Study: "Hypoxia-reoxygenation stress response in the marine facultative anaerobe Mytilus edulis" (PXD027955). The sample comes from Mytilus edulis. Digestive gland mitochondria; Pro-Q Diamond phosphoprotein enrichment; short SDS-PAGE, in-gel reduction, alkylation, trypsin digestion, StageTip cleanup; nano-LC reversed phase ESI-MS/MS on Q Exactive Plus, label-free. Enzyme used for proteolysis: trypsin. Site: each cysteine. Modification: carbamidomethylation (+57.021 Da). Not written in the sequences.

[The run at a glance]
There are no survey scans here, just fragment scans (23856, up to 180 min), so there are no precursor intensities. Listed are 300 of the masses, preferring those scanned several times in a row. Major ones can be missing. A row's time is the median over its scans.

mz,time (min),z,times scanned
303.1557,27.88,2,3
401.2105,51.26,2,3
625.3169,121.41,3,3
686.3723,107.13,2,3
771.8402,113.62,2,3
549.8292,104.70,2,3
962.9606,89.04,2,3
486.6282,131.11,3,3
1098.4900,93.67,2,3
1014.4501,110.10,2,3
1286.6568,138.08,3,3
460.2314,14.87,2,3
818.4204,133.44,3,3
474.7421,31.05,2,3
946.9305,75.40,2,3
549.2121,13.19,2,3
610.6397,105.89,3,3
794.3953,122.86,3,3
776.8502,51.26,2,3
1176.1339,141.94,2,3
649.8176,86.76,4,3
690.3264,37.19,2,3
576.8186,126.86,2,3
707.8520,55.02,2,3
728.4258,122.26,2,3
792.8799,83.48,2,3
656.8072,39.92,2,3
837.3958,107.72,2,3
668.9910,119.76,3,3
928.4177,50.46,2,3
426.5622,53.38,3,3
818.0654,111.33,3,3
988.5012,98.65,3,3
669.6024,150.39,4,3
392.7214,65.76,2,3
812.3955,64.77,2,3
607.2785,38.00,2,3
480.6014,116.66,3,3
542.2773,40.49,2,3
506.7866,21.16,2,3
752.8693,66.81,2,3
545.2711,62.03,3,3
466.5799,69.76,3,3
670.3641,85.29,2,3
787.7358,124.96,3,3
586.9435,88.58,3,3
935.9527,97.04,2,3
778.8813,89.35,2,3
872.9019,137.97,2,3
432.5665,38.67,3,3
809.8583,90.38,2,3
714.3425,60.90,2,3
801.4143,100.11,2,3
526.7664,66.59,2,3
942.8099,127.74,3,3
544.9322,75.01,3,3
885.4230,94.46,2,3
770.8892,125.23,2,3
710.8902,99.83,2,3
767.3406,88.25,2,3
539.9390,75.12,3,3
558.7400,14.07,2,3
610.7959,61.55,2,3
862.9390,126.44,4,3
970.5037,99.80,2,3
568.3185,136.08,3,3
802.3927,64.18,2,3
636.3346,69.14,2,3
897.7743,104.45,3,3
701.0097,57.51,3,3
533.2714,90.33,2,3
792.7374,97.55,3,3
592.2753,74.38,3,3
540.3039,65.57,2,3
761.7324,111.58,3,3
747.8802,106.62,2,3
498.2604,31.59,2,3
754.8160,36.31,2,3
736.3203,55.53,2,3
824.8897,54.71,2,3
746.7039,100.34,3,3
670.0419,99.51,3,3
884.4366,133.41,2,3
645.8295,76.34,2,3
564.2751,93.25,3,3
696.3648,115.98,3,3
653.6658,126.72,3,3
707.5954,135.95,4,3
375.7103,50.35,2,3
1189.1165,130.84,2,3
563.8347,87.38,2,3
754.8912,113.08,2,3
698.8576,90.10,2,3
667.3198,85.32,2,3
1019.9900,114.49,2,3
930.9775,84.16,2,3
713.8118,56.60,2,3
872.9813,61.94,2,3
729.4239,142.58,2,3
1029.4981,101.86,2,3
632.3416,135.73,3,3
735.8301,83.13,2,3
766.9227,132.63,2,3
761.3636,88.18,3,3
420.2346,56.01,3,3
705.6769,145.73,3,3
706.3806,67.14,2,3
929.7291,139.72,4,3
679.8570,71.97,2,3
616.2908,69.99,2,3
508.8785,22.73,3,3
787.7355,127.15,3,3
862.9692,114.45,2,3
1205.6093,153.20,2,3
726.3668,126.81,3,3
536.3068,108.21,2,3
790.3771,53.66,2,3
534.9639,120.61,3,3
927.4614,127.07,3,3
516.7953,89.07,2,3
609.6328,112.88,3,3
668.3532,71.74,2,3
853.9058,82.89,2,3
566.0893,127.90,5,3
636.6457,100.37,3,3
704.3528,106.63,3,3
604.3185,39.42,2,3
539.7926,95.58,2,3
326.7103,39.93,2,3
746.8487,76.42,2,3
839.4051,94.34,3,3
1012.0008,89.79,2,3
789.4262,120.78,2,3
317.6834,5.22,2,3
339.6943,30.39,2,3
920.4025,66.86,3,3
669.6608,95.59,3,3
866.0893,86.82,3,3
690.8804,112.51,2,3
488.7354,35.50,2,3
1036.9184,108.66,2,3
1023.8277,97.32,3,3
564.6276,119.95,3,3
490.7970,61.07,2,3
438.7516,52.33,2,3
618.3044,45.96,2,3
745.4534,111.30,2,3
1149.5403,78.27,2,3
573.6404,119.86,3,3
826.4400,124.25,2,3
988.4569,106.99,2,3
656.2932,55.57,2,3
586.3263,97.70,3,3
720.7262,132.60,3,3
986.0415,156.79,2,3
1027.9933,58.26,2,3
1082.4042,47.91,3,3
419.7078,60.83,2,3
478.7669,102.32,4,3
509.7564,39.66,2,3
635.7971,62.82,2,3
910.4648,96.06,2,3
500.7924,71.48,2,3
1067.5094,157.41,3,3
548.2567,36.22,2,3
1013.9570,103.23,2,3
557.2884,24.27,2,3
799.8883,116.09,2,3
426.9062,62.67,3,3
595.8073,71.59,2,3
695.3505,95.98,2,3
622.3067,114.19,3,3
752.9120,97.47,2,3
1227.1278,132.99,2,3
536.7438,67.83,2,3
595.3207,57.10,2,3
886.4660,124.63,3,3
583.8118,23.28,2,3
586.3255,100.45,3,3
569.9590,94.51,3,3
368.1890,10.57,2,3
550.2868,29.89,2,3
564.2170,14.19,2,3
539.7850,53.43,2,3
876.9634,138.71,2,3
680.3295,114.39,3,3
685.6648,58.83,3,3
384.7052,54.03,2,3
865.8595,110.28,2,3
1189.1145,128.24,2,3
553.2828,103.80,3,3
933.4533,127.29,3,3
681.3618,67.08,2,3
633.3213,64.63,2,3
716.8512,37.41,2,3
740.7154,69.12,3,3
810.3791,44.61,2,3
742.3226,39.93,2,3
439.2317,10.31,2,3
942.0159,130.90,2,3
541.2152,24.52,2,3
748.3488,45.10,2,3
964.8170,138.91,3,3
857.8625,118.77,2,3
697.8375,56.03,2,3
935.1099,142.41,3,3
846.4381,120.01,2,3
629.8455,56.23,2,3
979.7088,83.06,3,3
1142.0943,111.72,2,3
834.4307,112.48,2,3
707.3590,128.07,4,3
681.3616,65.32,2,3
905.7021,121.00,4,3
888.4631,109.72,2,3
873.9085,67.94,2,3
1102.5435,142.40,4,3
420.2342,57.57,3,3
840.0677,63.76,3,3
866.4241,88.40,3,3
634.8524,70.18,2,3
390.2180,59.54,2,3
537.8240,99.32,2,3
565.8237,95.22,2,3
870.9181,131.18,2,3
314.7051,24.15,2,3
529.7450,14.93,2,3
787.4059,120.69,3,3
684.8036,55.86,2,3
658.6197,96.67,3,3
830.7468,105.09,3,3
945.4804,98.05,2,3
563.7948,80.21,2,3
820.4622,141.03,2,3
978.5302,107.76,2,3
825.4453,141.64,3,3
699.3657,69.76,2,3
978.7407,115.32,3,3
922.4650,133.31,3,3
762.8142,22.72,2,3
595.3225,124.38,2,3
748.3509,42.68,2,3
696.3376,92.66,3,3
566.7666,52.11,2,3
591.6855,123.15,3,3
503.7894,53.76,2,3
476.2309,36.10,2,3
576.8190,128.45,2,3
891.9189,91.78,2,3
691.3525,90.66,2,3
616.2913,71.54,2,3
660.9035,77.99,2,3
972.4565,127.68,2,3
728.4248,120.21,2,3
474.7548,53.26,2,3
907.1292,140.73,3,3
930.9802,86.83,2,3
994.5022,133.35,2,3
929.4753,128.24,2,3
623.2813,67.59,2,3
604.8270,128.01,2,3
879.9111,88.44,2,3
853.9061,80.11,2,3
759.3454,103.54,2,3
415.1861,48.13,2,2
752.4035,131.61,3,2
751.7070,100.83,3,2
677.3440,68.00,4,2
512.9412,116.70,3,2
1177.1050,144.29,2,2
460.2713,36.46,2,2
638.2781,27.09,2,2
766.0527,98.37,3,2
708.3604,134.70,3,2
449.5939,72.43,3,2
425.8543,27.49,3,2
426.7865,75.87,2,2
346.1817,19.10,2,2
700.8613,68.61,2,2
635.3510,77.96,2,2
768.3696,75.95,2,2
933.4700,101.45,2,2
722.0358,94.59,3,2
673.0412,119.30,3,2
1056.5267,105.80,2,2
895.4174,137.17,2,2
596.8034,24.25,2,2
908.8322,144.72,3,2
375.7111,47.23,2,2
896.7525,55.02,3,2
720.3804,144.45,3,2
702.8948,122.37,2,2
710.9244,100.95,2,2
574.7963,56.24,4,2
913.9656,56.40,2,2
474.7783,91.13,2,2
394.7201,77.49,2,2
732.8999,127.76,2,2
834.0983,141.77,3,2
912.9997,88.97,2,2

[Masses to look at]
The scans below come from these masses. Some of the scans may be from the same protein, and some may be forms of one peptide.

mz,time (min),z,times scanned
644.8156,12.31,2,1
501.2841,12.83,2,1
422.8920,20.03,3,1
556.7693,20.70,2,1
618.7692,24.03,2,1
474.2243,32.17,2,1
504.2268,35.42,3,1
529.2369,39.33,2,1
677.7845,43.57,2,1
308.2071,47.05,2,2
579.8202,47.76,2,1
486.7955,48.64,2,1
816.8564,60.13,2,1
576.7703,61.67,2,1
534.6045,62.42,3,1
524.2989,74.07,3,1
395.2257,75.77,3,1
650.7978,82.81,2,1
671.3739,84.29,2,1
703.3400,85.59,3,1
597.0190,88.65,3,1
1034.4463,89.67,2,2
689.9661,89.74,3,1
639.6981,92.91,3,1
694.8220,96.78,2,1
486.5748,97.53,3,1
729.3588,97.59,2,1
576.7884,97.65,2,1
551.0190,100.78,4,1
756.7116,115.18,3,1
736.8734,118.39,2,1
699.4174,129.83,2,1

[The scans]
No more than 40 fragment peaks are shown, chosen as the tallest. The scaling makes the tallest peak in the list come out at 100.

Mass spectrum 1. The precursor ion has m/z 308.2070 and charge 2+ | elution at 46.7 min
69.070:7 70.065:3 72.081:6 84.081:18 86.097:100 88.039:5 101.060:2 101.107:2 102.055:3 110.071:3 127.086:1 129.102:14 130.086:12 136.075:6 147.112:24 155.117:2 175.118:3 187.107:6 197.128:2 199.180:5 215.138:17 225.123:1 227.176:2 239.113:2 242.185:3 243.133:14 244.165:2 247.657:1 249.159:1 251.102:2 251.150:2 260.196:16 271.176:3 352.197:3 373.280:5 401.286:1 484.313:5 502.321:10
Assigned peaks: none
Peptide: unassigned

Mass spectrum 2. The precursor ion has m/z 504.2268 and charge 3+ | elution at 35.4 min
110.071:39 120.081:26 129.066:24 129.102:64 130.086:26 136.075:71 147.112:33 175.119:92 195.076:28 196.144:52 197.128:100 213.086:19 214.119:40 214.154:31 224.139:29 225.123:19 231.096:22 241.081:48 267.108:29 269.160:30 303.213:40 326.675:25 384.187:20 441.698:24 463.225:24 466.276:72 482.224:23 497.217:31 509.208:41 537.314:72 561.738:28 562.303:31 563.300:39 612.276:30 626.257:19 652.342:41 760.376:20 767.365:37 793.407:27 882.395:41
Assigned peaks: {"175.119": "y1", "466.276": "y3", "537.314": "y4", "136.075": "imm. Y", "882.395": "y7", "652.342": "y5", "303.213": "y2", "767.365": "y6", "497.217": "y8-H2O++", "214.154": "a2", "269.160": "y4++", "224.139": "b2-H2O", "561.738": "y9-H2O++", "326.675": "y5++", "441.698": "y7++", "482.224": "b4-H2O", "384.187": "y6++", "225.123": "b2-NH3", "626.257": "y10-H2O++"}
Peptide: QLEEEDDDAYKR (0.99)

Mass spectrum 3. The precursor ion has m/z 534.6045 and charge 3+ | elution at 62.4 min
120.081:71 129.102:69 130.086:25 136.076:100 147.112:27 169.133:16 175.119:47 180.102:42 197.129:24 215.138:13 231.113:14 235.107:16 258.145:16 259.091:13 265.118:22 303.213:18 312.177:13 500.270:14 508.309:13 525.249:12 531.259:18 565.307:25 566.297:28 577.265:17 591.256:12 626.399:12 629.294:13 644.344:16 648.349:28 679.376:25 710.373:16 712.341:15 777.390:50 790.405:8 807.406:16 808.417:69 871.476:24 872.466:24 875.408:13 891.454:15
Assigned peaks: {"136.076": "imm. Y", "120.081": "imm. F", "129.102": "y1-H2O", "648.349": "y5-CH4SO", "147.112": "y1", "130.086": "y1-NH3", "565.307": "y4", "303.213": "y2", "710.373": "b6-NH3", "258.145": "b2", "712.341": "y5", "500.270": "b4", "875.408": "y6"}
Peptide: KEELLNYM[+15.9949]FDRK (0.99)

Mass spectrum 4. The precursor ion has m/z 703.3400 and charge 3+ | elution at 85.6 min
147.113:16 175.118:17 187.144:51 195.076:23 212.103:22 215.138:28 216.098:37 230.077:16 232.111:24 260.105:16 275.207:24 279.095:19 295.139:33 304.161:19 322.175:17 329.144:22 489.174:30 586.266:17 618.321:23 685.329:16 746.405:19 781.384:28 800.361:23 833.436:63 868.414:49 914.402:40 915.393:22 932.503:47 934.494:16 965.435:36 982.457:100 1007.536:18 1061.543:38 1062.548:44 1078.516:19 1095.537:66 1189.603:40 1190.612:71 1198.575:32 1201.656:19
Assigned peaks: {"982.457": "y8", "1095.537": "y9", "187.144": "internal-TI-CO", "868.414": "y7", "914.402": "b8", "965.435": "y8-NH3", "295.139": "b3-H2O", "489.174": "internal-CVND", "215.138": "internal-TI", "781.384": "y6", "232.111": "internal-CV-CO", "275.207": "y2", "195.076": "b2-NH3", "618.321": "y5", "212.103": "b2", "329.144": "internal-VND", "1078.516": "y9-NH3", "586.266": "b5", "685.329": "b6", "147.113": "y1", "230.077": "internal-ND", "260.105": "internal-CV"}
Peptide: NPTICVNDVINSYNNDKK (0.98)

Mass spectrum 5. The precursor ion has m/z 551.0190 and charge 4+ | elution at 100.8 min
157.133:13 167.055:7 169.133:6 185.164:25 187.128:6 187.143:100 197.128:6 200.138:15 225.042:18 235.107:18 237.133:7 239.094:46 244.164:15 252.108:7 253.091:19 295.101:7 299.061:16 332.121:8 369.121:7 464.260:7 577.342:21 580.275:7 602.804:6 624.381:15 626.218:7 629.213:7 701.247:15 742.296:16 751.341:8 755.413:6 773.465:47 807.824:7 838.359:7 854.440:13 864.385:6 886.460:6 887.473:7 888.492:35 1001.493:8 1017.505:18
Assigned peaks: {"187.143": "y3++", "624.381": "y5", "244.164": "y4++", "1001.493": "y8", "755.413": "y6", "197.128": "b2-H2O", "886.460": "y7"}
Peptide: TIIVHDDGNSFDMMHNLIK selected as M+1 (0.90)

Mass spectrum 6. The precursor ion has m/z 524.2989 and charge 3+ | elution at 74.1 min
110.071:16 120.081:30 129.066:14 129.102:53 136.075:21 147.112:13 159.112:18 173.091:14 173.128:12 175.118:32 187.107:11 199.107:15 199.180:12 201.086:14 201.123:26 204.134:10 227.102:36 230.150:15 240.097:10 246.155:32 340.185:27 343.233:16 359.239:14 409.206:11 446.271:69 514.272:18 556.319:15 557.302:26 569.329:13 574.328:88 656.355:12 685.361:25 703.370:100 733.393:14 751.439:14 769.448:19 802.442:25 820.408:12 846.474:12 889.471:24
Assigned peaks: {"703.370": "y6", "574.328": "y5", "446.271": "y4", "227.102": "internal-PE", "246.155": "y2", "175.118": "y1", "340.185": "internal-LPE", "557.302": "y5-NH3", "201.123": "internal-LS", "685.361": "y6-H2O", "802.442": "y7", "889.471": "y8", "769.448": "b7", "159.112": "internal-SV-CO", "343.233": "b3", "199.107": "internal-PE-CO", "556.319": "y5-H2O", "230.150": "b2", "359.239": "y3", "751.439": "b7-H2O", "569.329": "b5", "173.128": "internal-LS-CO", "187.107": "internal-SV"}
Peptide: TKLPELSVEQSIAR (0.99)

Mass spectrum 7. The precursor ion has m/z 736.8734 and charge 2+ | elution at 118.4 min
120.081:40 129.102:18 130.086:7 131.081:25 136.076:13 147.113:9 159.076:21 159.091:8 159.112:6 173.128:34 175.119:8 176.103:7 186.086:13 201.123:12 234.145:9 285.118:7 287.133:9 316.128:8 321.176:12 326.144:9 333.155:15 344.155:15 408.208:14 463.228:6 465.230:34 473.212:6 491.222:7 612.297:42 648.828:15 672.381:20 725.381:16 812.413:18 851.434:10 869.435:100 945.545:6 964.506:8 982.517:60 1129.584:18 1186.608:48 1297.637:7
Assigned peaks: {"869.435": "y9", "982.517": "y10", "1186.608": "y12", "612.297": "y6", "120.081": "imm. F", "173.128": "internal-SL-CO", "465.230": "y5", "131.081": "a2", "159.076": "b2", "812.413": "y8", "1129.584": "y11", "129.102": "y1-H2O", "725.381": "y7", "333.155": "internal-QGF", "344.155": "b4", "648.828": "y13-H2O++", "408.208": "y4", "186.086": "internal-QG", "321.176": "y3", "201.123": "internal-SL", "287.133": "b3", "234.145": "y2", "147.113": "y1", "326.144": "b4-H2O", "964.506": "y10-H2O", "1297.637": "y13-NH3", "130.086": "y1-NH3", "491.222": "b5", "473.212": "b5-H2O", "463.228": "a5"}
Peptide: SAQGFLGSLFGSSSK (0.99)

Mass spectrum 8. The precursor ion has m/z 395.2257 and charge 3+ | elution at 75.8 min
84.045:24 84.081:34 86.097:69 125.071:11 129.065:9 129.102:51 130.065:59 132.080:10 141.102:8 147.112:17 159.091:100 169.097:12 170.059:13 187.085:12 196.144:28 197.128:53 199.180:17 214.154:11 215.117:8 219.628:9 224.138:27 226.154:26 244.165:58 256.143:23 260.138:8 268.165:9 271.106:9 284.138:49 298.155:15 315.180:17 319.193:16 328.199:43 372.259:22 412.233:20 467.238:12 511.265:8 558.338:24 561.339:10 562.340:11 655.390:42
Assigned peaks: {"159.091": "imm. W", "86.097": "imm. L/I", "244.165": "y2", "129.102": "y1-H2O", "284.138": "internal-PW", "328.199": "y5++", "655.390": "y5", "84.081": "imm. K-NH3", "224.138": "b2-H2O", "226.154": "y2-H2O", "558.338": "y4", "84.045": "imm. Q-NH3", "256.143": "internal-PW-CO", "372.259": "y3", "412.233": "internal-PWK", "147.112": "y1", "315.180": "internal-WK", "214.154": "a2", "511.265": "b4-H2O"}
Peptide: QLWTPWKPK (0.99)

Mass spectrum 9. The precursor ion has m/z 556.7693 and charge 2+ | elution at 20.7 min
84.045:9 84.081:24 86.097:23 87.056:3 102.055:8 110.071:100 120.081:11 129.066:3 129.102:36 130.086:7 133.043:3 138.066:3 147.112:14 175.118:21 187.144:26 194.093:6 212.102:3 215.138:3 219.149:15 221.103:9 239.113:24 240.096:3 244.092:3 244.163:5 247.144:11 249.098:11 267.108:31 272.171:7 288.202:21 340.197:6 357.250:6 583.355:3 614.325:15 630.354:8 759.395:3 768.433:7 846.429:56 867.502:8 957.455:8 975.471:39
Assigned peaks: {"110.071": "imm. H", "846.429": "y7", "975.471": "y8", "267.108": "b2", "239.113": "a2", "86.097": "imm. L/I", "288.202": "y2", "175.118": "y1", "249.098": "b2-H2O", "84.045": "imm. E-H2O", "630.354": "y5", "957.455": "y8-H2O", "102.055": "imm. E", "759.395": "y6", "87.056": "imm. N", "244.092": "internal-NE"}
Peptide: HESEVNELR (0.99)

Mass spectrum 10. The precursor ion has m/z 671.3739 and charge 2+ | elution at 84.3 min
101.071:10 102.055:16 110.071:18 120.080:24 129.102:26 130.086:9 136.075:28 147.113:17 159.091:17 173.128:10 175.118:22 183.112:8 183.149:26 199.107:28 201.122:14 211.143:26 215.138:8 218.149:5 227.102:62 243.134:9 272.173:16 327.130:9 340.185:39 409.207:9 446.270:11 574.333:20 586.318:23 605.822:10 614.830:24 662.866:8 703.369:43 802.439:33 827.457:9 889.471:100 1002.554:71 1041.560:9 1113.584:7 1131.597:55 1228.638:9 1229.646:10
Against scan 6, the neutral mass is about 229.14 Da lighter. Recurring here: that scan's y1, y4, y5, y6, y7 and y8. Shifted by that mass: that scan's b5 to 340.185 (b3 here).
Assigned peaks: {"889.471": "y8", "1002.554": "y9", "227.102": "internal-PE", "1131.597": "y10", "703.369": "y6", "340.185": "b3", "802.439": "y7", "199.107": "internal-PE-CO", "211.143": "b2", "183.149": "a2", "614.830": "y11++", "175.118": "y1", "574.333": "y5", "102.055": "imm. E", "201.122": "internal-LS", "446.270": "y4", "605.822": "y11-H2O++", "173.128": "internal-LS-CO", "1229.646": "y11 isotope", "101.071": "imm. Q", "1228.638": "y11", "243.134": "internal-EL", "183.112": "internal-LS-H2O", "215.138": "internal-EL-CO", "1113.584": "y10-H2O"}
Peptide: LPELSVEQSIAR (0.99)

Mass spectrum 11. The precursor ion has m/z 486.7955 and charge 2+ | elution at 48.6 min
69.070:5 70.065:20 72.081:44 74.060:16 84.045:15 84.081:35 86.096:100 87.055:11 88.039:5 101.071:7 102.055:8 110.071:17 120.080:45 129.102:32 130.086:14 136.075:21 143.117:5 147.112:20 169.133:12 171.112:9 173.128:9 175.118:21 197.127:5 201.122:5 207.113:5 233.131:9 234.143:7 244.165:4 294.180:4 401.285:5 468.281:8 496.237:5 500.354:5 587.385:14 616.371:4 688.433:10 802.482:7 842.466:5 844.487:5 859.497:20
Assigned peaks: {"86.096": "imm. L/I", "72.081": "imm. V", "175.118": "y1", "859.497": "y8", "74.060": "imm. T", "587.385": "y5", "87.055": "imm. N", "688.433": "y6", "171.112": "b2", "802.482": "y7", "842.466": "y8-NH3", "500.354": "y4", "401.285": "y3", "143.117": "a2"}
Peptide: IGNTSVIIR (0.99)

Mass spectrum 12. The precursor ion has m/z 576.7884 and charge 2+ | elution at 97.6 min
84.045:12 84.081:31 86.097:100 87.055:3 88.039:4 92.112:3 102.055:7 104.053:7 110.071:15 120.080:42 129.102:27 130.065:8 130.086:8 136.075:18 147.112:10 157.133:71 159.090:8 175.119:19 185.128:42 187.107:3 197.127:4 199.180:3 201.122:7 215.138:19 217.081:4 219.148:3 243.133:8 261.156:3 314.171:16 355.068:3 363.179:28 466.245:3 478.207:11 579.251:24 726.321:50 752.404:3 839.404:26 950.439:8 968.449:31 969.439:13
Assigned peaks: {"86.097": "imm. L/I", "157.133": "a2", "726.321": "y6", "120.080": "imm. F", "185.128": "b2", "968.449": "y8", "363.179": "y3", "839.404": "y7", "579.251": "y5", "215.138": "internal-IE-CO", "175.119": "y1", "314.171": "b3", "84.045": "imm. E-H2O", "478.207": "y4", "243.133": "internal-IE", "950.439": "y8-H2O", "102.055": "imm. E", "104.053": "imm. M", "217.081": "internal-TD", "88.039": "imm. D"}
Peptide: AIEIFTDMGR (0.99)

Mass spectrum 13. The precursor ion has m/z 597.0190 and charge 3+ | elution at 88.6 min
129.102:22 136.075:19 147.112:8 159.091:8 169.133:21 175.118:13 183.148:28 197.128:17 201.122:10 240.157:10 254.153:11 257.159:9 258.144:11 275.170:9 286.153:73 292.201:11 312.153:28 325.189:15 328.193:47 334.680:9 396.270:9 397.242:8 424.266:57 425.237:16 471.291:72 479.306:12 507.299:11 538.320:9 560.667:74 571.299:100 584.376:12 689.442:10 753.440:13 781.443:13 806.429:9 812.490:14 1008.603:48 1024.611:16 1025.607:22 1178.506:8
Assigned peaks: {"571.299": "b5", "286.153": "b5++", "471.291": "y4", "424.266": "b4", "1008.603": "y9", "312.153": "internal-PVD", "129.102": "y1-H2O", "169.133": "internal-PV-CO", "197.128": "internal-PV", "425.237": "internal-LPVD", "812.490": "y7", "781.443": "b7", "753.440": "a7", "584.376": "y5", "507.299": "b5-CH4SO", "258.144": "y2-NH3", "257.159": "y2-H2O", "334.680": "b6++", "275.170": "y2", "538.320": "internal-PVDIL", "396.270": "a4", "147.112": "y1"}
Peptide: ARPVM[+15.9949]PLPVDILPVQK (0.99)

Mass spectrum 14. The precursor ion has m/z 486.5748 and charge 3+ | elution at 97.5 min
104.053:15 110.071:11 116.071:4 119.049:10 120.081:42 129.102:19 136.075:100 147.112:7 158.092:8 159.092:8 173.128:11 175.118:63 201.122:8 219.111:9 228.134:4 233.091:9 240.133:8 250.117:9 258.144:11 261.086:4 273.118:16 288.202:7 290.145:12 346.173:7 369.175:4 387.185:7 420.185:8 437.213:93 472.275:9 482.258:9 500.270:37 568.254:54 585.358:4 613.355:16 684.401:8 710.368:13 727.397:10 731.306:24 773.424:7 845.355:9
Compared with scan 3, the neutral mass is about 144.09 Da lighter. The peaks in common include that scan's b2 and b4. Shifted by that mass: scan 3's y5 to 568.254 (y4 here).
Assigned peaks: {"136.075": "imm. Y", "437.213": "y3", "175.118": "y1", "568.254": "y4", "120.081": "imm. F", "500.270": "b4", "613.355": "b5", "273.118": "y2-NH3", "104.053": "imm. M", "710.368": "b6-NH3", "290.145": "y2", "258.144": "b2", "727.397": "b6", "219.111": "y3++", "482.258": "b4-H2O", "472.275": "a4", "845.355": "y6", "240.133": "b2-H2O", "420.185": "y3-NH3", "158.092": "y1-NH3", "387.185": "b3", "369.175": "b3-H2O", "585.358": "a5", "228.134": "internal-LN"}
Peptide: KEELLNYMFDR (0.99)

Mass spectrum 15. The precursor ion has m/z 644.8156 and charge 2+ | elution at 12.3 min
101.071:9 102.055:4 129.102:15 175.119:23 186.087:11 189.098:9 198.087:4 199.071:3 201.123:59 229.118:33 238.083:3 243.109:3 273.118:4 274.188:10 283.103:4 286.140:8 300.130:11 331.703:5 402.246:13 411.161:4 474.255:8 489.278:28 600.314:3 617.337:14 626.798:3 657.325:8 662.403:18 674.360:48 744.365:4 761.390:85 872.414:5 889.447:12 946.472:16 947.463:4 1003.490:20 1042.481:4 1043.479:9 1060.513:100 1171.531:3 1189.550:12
Assigned peaks: {"1060.513": "y12", "761.390": "y8", "201.123": "a2", "674.360": "y7", "229.118": "b2", "489.278": "y5", "175.119": "y1", "1003.490": "y11", "946.472": "y10", "617.337": "y6", "402.246": "y4", "889.447": "y9", "1189.550": "y13", "186.087": "internal-GQ", "300.130": "internal-GGGQ", "274.188": "y2", "1043.479": "y12-NH3", "101.071": "imm. Q", "286.140": "b3", "657.325": "y7-NH3", "872.414": "y9-NH3", "744.365": "y8-NH3", "273.118": "internal-GQS", "102.055": "imm. E", "600.314": "y6-NH3", "243.109": "internal-GGQ"}
Peptide: VEGGGQSGQSGAVR (0.99)

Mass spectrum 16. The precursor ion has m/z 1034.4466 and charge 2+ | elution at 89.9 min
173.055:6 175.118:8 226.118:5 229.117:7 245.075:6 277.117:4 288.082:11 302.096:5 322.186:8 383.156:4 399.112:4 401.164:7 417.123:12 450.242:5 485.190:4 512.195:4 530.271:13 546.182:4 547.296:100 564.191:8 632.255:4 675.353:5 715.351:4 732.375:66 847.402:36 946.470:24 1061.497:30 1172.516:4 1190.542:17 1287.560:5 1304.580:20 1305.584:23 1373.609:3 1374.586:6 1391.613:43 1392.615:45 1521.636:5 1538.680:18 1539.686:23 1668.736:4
Assigned peaks: {"547.296": "y5", "732.375": "y7", "1392.615": "y13 isotope", "1391.613": "y13", "847.402": "y8", "1061.497": "y10", "946.470": "y9", "1539.686": "y14 isotope", "1305.584": "y12 isotope", "1304.580": "y12", "1538.680": "y14", "1190.542": "y11", "530.271": "y5-NH3", "417.123": "internal-DGDE", "288.082": "internal-DGD", "175.118": "y1", "322.186": "y2", "401.164": "b4", "229.117": "b2", "1374.586": "y13-NH3", "245.075": "internal-DE", "173.055": "internal-DG", "675.353": "y6", "450.242": "y4", "302.096": "internal-GDE", "1287.560": "y12-NH3", "226.118": "internal-QP", "277.117": "internal-EF", "383.156": "b4-H2O", "715.351": "y7-NH3", "512.195": "b5-H2O", "1373.609": "y13-H2O"}
Peptide: IDGDEFSNEDVDGQPGAFR (0.99)

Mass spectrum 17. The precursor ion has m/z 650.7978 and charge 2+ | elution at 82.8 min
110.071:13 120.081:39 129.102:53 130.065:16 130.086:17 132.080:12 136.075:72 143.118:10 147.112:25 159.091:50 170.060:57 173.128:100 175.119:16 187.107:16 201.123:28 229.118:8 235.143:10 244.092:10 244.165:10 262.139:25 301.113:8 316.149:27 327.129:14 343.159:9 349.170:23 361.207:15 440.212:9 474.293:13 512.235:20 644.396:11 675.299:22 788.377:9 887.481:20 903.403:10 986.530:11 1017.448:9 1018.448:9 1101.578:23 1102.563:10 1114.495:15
Assigned peaks: {"136.075": "imm. Y", "129.102": "y1-H2O", "159.091": "imm. W", "147.112": "y1", "262.139": "y2", "349.170": "y3", "675.299": "y5", "512.235": "y4", "130.086": "y1-NH3", "1114.495": "y9", "327.129": "internal-PND", "903.403": "y7", "788.377": "y6", "343.159": "internal-NDI", "1018.448": "y8 isotope", "440.212": "internal-PNDI", "1017.448": "y8"}
Peptide: WPNDIYYSDK (0.99)

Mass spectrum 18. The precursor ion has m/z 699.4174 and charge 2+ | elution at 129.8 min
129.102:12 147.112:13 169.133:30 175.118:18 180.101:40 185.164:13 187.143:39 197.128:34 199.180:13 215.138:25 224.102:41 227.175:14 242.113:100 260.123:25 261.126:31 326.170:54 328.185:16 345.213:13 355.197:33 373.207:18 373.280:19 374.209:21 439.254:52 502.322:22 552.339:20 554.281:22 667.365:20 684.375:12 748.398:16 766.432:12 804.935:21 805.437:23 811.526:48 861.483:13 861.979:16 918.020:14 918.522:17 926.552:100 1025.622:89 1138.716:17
Assigned peaks: {"926.552": "y8", "242.113": "b3-H2O", "1025.622": "y9", "326.170": "internal-DLP", "439.254": "internal-LPVE", "811.526": "y7", "187.143": "internal-TL-CO", "197.128": "internal-PV", "355.197": "b4-H2O", "169.133": "internal-PV-CO", "260.123": "b3", "215.138": "internal-TL", "502.322": "y4", "552.339": "internal-PVELL", "373.280": "y3", "373.207": "b4", "328.185": "internal-LVD", "227.175": "internal-LL", "199.180": "internal-LL-CO", "147.112": "y1", "345.213": "a4", "129.102": "y1-H2O"}
Peptide: ASTLVDLPVELLK (0.99)

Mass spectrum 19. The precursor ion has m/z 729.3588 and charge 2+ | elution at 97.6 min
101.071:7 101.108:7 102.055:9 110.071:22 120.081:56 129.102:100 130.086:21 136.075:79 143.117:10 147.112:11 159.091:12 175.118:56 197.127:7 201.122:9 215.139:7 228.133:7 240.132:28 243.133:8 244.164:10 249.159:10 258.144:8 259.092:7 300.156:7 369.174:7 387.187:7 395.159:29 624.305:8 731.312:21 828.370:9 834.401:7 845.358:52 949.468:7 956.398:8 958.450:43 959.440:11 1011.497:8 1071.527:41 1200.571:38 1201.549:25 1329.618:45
The same neutral mass as scan 14, in a different charge state and at about the same time. The peaks in common include scan 14's b2, b3, y1 and y6.
Assigned peaks: {"136.075": "imm. Y", "175.118": "y1", "120.081": "imm. F", "845.358": "y6", "1329.618": "y10", "958.450": "y7", "1071.527": "y8", "1200.571": "y9", "240.132": "b2-H2O", "731.312": "y5", "102.055": "imm. E", "258.144": "b2", "243.133": "internal-EL", "215.139": "internal-EL-CO", "259.092": "internal-EE", "101.108": "a1", "369.174": "b3-H2O", "228.133": "internal-LN", "387.187": "b3"}
Peptide: KEELLNYMFDR (0.99)

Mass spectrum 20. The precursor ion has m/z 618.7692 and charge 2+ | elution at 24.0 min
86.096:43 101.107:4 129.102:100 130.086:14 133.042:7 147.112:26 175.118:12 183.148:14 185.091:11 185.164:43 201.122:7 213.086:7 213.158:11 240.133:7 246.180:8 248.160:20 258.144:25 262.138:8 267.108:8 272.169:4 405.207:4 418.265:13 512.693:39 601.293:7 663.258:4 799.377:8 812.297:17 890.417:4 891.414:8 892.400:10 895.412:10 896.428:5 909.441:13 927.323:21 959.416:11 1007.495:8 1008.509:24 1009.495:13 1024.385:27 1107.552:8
Assigned peaks: {"129.102": "y1-H2O", "86.096": "imm. L/I", "185.164": "a2", "512.693": "y9++", "1024.385": "y9", "147.112": "y1", "927.323": "y8", "812.297": "y7", "130.086": "y1-NH3", "213.158": "b2", "133.042": "imm. C(cam)", "101.107": "imm. K", "405.207": "y4"}
Peptide: LVPDSCCGSNK (0.99)

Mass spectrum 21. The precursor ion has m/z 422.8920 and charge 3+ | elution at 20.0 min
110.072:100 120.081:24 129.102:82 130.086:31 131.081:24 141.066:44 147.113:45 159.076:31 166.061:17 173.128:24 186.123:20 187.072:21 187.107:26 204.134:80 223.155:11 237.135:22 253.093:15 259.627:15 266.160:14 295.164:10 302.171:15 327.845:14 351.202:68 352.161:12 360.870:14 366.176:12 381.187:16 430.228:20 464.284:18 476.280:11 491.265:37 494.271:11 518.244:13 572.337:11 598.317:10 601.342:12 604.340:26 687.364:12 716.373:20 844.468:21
Assigned peaks: {"110.072": "imm. H", "129.102": "y1-H2O", "204.134": "y2", "351.202": "y3", "147.113": "y1", "491.265": "y8++", "130.086": "y1-NH3", "159.076": "a2", "187.107": "y2-NH3", "120.081": "imm. F", "237.135": "internal-VH", "844.468": "y7", "187.072": "b2", "716.373": "y6", "186.123": "y2-H2O", "464.284": "y4", "381.187": "internal-HKD", "253.093": "internal-DH", "327.845": "y8+++", "266.160": "internal-HK", "360.870": "y9+++", "518.244": "internal-HKDH", "601.342": "y5", "366.176": "internal-DHI", "352.161": "internal-DVH", "494.271": "internal-KDHI", "598.317": "y10++"}
Peptide: ADVHKDHIFGK (0.99)

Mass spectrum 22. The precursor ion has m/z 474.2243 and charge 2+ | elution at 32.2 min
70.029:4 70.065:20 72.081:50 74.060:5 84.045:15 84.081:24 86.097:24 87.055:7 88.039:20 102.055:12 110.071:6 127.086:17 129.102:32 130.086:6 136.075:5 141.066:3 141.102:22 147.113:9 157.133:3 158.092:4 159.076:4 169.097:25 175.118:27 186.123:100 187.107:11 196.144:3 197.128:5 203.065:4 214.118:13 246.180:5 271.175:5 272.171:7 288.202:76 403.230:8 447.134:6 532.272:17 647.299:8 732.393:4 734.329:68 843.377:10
Assigned peaks: {"186.123": "a2", "288.202": "y2", "734.329": "y6", "72.081": "imm. V", "175.118": "y1", "169.097": "internal-VS-H2O", "86.097": "imm. L/I", "88.039": "imm. D", "532.272": "y4", "84.045": "imm. E-H2O", "214.118": "b2", "102.055": "imm. E", "187.107": "internal-VS", "647.299": "y5", "403.230": "y3", "87.055": "a1", "447.134": "internal-SDED", "271.175": "y2-NH3", "203.065": "internal-SD", "158.092": "y1-NH3"}
Peptide: NVSDEDLR (0.99)

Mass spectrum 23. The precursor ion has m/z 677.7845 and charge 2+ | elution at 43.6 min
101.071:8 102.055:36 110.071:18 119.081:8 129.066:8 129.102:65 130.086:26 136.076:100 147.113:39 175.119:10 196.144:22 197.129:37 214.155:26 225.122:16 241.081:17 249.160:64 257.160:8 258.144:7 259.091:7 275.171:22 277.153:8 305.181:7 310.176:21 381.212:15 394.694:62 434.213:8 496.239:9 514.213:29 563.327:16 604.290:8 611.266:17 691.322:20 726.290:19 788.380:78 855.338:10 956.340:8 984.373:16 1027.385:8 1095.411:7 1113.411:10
Relative to scan 2, this peptide measures about 156.10 Da lighter. Shifted by that mass: that scan's y2 to 147.113 (y1 here), y3 to 310.176 (y2 here), y4 to 381.212 (y3 here), y5 to 496.239 (y4 here), y6 to 611.266 (y5 here).
Assigned peaks: {"136.076": "imm. Y", "129.102": "y1-H2O", "147.113": "y1", "102.055": "imm. E", "214.155": "a2", "130.086": "y1-NH3", "310.176": "y2", "726.290": "y6", "611.266": "y5", "984.373": "y8", "225.122": "b2-NH3", "381.212": "y3", "1113.411": "y9", "855.338": "y7", "496.239": "y4", "1027.385": "b9-H2O", "956.340": "b8-H2O", "101.071": "a1", "1095.411": "y9-H2O"}
Peptide: QLEEEDDDAYK (0.99)

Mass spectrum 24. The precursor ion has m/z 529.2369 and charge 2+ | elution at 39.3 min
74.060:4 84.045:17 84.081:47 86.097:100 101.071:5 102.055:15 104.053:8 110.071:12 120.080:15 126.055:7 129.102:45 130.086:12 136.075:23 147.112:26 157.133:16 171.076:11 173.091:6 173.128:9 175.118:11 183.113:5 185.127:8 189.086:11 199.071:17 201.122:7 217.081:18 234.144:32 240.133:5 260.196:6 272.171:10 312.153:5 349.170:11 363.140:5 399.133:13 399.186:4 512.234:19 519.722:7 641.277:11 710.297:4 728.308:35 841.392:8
Assigned peaks: {"86.097": "imm. L/I", "84.081": "imm. K-NH3", "129.102": "y1-H2O", "728.308": "y6", "234.144": "y2", "147.112": "y1", "136.075": "imm. Y", "512.234": "y4", "217.081": "b2", "84.045": "imm. E-H2O", "199.071": "b2-H2O", "102.055": "a1", "130.086": "y1-NH3", "349.170": "y3", "641.277": "y5", "189.086": "a2", "173.128": "internal-SL-CO", "841.392": "y7", "201.122": "internal-SL", "312.153": "b3-H2O", "183.113": "internal-SL-H2O", "710.297": "y6-H2O", "399.186": "b4-H2O"}
Peptide: ESLSEYDSK (0.99)

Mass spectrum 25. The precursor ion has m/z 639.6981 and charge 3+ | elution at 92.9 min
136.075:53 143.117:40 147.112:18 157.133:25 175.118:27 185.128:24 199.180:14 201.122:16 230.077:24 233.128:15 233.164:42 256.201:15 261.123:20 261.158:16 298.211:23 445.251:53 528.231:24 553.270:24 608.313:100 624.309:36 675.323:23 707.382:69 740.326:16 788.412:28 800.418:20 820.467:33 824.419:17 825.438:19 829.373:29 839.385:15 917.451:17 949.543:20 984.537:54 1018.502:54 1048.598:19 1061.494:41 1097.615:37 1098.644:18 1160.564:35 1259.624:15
Assigned peaks: none
Peptide: unidentified

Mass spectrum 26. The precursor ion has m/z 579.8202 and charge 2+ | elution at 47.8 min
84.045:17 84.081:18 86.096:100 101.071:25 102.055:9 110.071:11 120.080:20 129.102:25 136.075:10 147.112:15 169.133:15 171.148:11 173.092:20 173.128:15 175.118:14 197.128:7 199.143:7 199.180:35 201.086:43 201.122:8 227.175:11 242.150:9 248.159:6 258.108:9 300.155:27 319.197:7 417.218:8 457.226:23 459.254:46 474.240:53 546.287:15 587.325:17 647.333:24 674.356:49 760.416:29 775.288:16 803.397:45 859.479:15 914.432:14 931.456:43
Assigned peaks: {"86.096": "imm. L/I", "459.254": "y5", "201.086": "b2", "760.416": "y8", "300.155": "b3", "129.102": "y1-H2O", "647.333": "y7", "173.092": "a2", "84.081": "imm. K-NH3", "84.045": "imm. E-H2O", "546.287": "y6", "147.112": "y1", "859.479": "y9", "102.055": "imm. E"}
Peptide: AEVVLTSPGTGK (0.99)

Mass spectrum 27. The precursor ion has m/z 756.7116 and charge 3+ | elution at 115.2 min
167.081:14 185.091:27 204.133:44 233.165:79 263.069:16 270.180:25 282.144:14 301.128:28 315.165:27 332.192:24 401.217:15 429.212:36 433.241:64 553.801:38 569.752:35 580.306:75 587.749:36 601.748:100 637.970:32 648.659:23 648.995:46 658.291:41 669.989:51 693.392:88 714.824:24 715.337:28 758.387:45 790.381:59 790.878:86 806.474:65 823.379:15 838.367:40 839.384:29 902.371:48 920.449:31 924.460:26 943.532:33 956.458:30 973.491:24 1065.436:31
Assigned peaks: {"693.392": "y6", "790.878": "y13++ isotope", "233.165": "a2", "580.306": "y5", "806.474": "y7", "433.241": "y4", "790.381": "y13++", "669.989": "y17+++", "204.133": "y2", "553.801": "y9++", "429.212": "internal-PPSF", "943.532": "y8", "315.165": "y3-NH3", "332.192": "y3", "282.144": "y5-NH3++"}
Peptide: FIPPSFPNM[+15.9949]DYHLIFTQGK (0.99)

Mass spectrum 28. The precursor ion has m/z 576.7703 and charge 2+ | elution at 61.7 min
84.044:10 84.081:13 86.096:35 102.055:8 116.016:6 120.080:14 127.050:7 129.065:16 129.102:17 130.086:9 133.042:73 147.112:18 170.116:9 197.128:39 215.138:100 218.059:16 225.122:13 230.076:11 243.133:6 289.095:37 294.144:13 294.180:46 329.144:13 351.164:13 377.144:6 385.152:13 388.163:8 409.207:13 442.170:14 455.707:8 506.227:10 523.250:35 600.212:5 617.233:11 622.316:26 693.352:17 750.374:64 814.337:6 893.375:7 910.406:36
Assigned peaks: {"215.138": "a2", "133.042": "imm. C(cam)", "750.374": "y7", "294.180": "y2", "289.095": "internal-CGA", "910.406": "y8", "523.250": "y4", "86.096": "imm. L/I", "622.316": "y5", "147.112": "y1", "129.102": "y1-H2O", "693.352": "y6", "218.059": "internal-CG", "129.065": "internal-GA", "442.170": "b4-H2O", "120.080": "imm. F", "329.144": "internal-VND", "225.122": "b2-H2O", "385.152": "b3-H2O", "84.081": "imm. K-NH3", "409.207": "y3", "230.076": "internal-ND", "84.044": "imm. E-H2O", "506.227": "y4-NH3", "130.086": "y1-NH3", "102.055": "a1", "388.163": "internal-CGAV", "455.707": "y8++", "893.375": "y8-NH3", "243.133": "b2", "377.144": "internal-NDF"}
Peptide: EICGAVNDFK (0.99)

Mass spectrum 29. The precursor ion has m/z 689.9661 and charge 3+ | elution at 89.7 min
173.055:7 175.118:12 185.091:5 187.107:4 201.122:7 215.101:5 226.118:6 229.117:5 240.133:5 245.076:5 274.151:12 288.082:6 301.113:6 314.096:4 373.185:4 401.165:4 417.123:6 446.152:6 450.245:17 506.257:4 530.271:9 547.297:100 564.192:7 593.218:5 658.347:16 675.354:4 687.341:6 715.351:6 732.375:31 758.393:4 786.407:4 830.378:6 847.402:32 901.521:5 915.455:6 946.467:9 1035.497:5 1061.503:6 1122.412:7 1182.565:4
The same neutral mass as scan 16, at another charge and at about the same time. Shared peaks include that scan's y1, y4, y5, y6, y7, y8, y9 and y10.
Assigned peaks: {"547.297": "y5", "847.402": "y8", "732.375": "y7", "450.245": "y4", "274.151": "y5++", "175.118": "y1", "530.271": "y5-NH3", "946.467": "y9", "201.122": "a2", "173.055": "internal-DG", "1122.412": "b10", "446.152": "internal-SNED", "417.123": "internal-DGDE", "288.082": "internal-DGD", "226.118": "internal-QP", "1061.503": "y10", "715.351": "y7-NH3", "830.378": "y8-NH3", "301.113": "internal-DGQ", "245.076": "internal-DE", "229.117": "b2", "215.101": "internal-DV", "187.107": "internal-DV-CO", "675.354": "y6", "401.165": "b4", "373.185": "internal-PGAF"}
Peptide: IDGDEFSNEDVDGQPGAFR (0.99)

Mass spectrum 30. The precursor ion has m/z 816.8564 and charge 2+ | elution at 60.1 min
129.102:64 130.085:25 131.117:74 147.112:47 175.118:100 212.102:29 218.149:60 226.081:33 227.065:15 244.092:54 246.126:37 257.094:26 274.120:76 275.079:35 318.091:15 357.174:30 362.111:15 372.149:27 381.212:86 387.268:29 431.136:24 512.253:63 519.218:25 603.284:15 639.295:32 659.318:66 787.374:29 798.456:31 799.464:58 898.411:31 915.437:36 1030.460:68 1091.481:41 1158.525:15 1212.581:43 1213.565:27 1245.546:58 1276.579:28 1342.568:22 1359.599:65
Assigned peaks: {"381.212": "y3", "274.120": "b2", "1030.460": "y8", "659.318": "y5", "1359.599": "y11", "129.102": "y1-H2O", "512.253": "y4", "218.149": "y2", "1245.546": "y10", "244.092": "internal-QD", "147.112": "y1", "246.126": "a2", "915.437": "y7", "275.079": "internal-CN", "898.411": "y7-NH3", "787.374": "y6", "372.149": "internal-QDQ", "130.085": "y1-NH3", "519.218": "internal-DQQF", "1342.568": "y11-NH3", "362.111": "internal-CNS", "1158.525": "y9"}
Peptide: LCNSQDQQFMYAK (0.90)

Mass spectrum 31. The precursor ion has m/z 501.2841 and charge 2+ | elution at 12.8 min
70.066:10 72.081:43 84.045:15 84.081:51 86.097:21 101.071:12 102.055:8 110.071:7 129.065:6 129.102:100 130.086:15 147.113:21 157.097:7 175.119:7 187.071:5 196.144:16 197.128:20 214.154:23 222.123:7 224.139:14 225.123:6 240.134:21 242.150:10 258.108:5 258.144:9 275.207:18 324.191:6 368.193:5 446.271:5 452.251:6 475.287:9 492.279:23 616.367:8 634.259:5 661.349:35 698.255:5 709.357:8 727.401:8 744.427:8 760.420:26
Assigned peaks: {"129.102": "y1-H2O", "84.081": "imm. K-NH3", "72.081": "imm. V", "661.349": "y6", "760.420": "y7", "214.154": "a2", "492.279": "parent-H2O++", "147.113": "y1", "86.097": "imm. L/I", "240.134": "internal-EK-H2O", "275.207": "y2", "84.045": "imm. E-H2O", "130.086": "y1-NH3", "224.139": "b2-H2O", "101.071": "a1", "242.150": "b2", "475.287": "y4", "258.144": "internal-EK", "102.055": "imm. E", "709.357": "b7-H2O", "157.097": "internal-VG", "324.191": "b3-NH3", "225.123": "b2-NH3", "187.071": "internal-GE", "258.108": "internal-GEA"}
Peptide: QLVGEAEKK (0.99)

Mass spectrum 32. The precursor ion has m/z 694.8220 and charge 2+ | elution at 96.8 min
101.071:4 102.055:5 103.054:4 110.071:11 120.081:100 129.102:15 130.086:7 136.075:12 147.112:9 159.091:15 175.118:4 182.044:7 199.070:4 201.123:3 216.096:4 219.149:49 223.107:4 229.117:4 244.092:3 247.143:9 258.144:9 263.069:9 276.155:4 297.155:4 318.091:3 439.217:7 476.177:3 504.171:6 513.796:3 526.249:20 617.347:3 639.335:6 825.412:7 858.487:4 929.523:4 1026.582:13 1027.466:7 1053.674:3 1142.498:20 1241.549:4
Assigned peaks: {"120.081": "imm. F", "219.149": "a2", "526.249": "y4", "1142.498": "y9", "129.102": "y1-H2O", "159.091": "imm. W", "136.075": "imm. Y", "147.112": "y1", "258.144": "y2-H2O", "247.143": "b2", "1027.466": "y8", "130.086": "y1-NH3", "439.217": "y3", "825.412": "y6", "504.171": "internal-DSDW", "639.335": "y5", "102.055": "imm. E", "276.155": "y2", "201.123": "internal-IS", "318.091": "internal-DSD"}
Peptide: FVDSDWISYEK (0.99)
Further peaks fit a co-eluting peptide: DM[+15.9949]TPAQIDEILK, 2+, precursor 695.35. Ions: b2 263.069, y5 617.347, y7 858.487, y8 929.523, y9 1026.582

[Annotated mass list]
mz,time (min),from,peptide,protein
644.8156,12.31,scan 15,VEGGGQSGQSGAVR,Small ribosomal subunit protein uS9m (A0A8S3VC88)
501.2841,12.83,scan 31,QLVGEAEKK,NAPA (A0A8S3Q9Q9)
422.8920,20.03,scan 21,ADVHKDHIFGK,RP-L5e (A0A8S3U208)
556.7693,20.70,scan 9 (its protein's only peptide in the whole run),HESEVNELR,"Formin-like protein 1,Formin-like protein 2,Formin-like protein,Formin-like protein 3 (A0A8S3TRM0) (rests on one peptide)"
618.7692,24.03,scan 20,LVPDSCCGSNK,Tetraspanin (A0A8S3UZA6)
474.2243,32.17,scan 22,NVSDEDLR,NAPA (A0A8S3Q9Q9)
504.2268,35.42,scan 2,QLEEEDDDAYKR,RP-L5e (A0A8S3U208)
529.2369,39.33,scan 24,ESLSEYDSK,Tetraspanin (A0A8S3UZA6)
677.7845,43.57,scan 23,QLEEEDDDAYK,RP-L5e (A0A8S3U208)
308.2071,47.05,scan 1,unlabelled,-
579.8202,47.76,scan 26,AEVVLTSPGTGK,Small ribosomal subunit protein uS9m (A0A8S3VC88)
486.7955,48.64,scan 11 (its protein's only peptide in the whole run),IGNTSVIIR,Uncharacterized protein (A0A8S3UCM6) (rests on one peptide)
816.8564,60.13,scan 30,LCNSQDQQFMYAK,Phospholipid scramblase (A0A8S3S5J4)
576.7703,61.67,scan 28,EICGAVNDFK,Phospholipid scramblase (A0A8S3S5J4)
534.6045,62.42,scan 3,KEELLNYM[+15.9949]FDRK,HM13 (A0A8S3RFK2)
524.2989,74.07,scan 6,TKLPELSVEQSIAR,HLCS (A0A8S3V5B8)
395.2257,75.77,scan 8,QLWTPWKPK,Phospholipid scramblase (A0A8S3S5J4)
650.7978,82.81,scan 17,WPNDIYYSDK,HLCS (A0A8S3V5B8)
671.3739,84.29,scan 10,LPELSVEQSIAR,HLCS (A0A8S3V5B8)
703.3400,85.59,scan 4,NPTICVNDVINSYNNDKK,HLCS (A0A8S3V5B8)
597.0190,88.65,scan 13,ARPVM[+15.9949]PLPVDILPVQK,Small ribosomal subunit protein uS9m (A0A8S3VC88)
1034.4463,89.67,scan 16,IDGDEFSNEDVDGQPGAFR,RP-L5e (A0A8S3U208)
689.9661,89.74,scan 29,IDGDEFSNEDVDGQPGAFR,RP-L5e (A0A8S3U208)
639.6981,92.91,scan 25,unlabelled,-
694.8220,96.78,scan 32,FVDSDWISYEK,Small ribosomal subunit protein uS9m (A0A8S3VC88)
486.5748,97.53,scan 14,KEELLNYMFDR,HM13 (A0A8S3RFK2)
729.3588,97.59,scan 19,KEELLNYMFDR,HM13 (A0A8S3RFK2)
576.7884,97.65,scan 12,AIEIFTDMGR,NAPA (A0A8S3Q9Q9)
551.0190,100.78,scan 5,TIIVHDDGNSFDMMHNLIK selected as M+1,HLCS (A0A8S3V5B8)
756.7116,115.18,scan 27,FIPPSFPNM[+15.9949]DYHLIFTQGK,HM13 (A0A8S3RFK2)
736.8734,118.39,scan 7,SAQGFLGSLFGSSSK,NAPA (A0A8S3Q9Q9)
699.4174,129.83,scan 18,ASTLVDLPVELLK,PH-4 (A0A8S3U984)

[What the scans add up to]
- Scans 2, 16, 21, 23 and 29: 4 peptides of RP-L5e (MEDL_49987, A0A8S3U208). These scans cover residues 29-47, 94-104 and 112-123 of its 339 residues.
- Scans 3, 14, 19 and 27: 3 peptides of HM13 (MEDL_18272, A0A8S3RFK2). These scans cover residues 130-148 and 152-163 of its 373 residues.
- Scans 4, 5, 6, 10 and 17: 5 peptides of HLCS (MEDL_61780, A0A8S3V5B8). These scans cover residues 30-39, 70-101 and 166-184 of its 186 residues.
- Scans 7, 12, 22 and 31: 4 peptides of NAPA (MEDL_7155, A0A8S3Q9Q9). These scans cover residues 7-15, 18-32, 102-111 and 281-288 of its 288 residues.
- Scans 8, 28 and 30: 3 peptides of Phospholipid scramblase (MEDL_27430, A0A8S3S5J4). These scans cover residues 58-70, 136-144 and 196-205 of its 237 residues.
- Scans 13, 15, 26 and 32: 4 peptides of Small ribosomal subunit protein uS9m (MEDL_66550, A0A8S3VC88). These scans cover residues 131-146, 205-215, 293-304 and 343-356 of its 407 residues.
- Scans 20 and 24: 2 peptides of Tetraspanin (MEDL_59649, A0A8S3UZA6). These scans cover residues 126-134 and 175-185 of its 254 residues.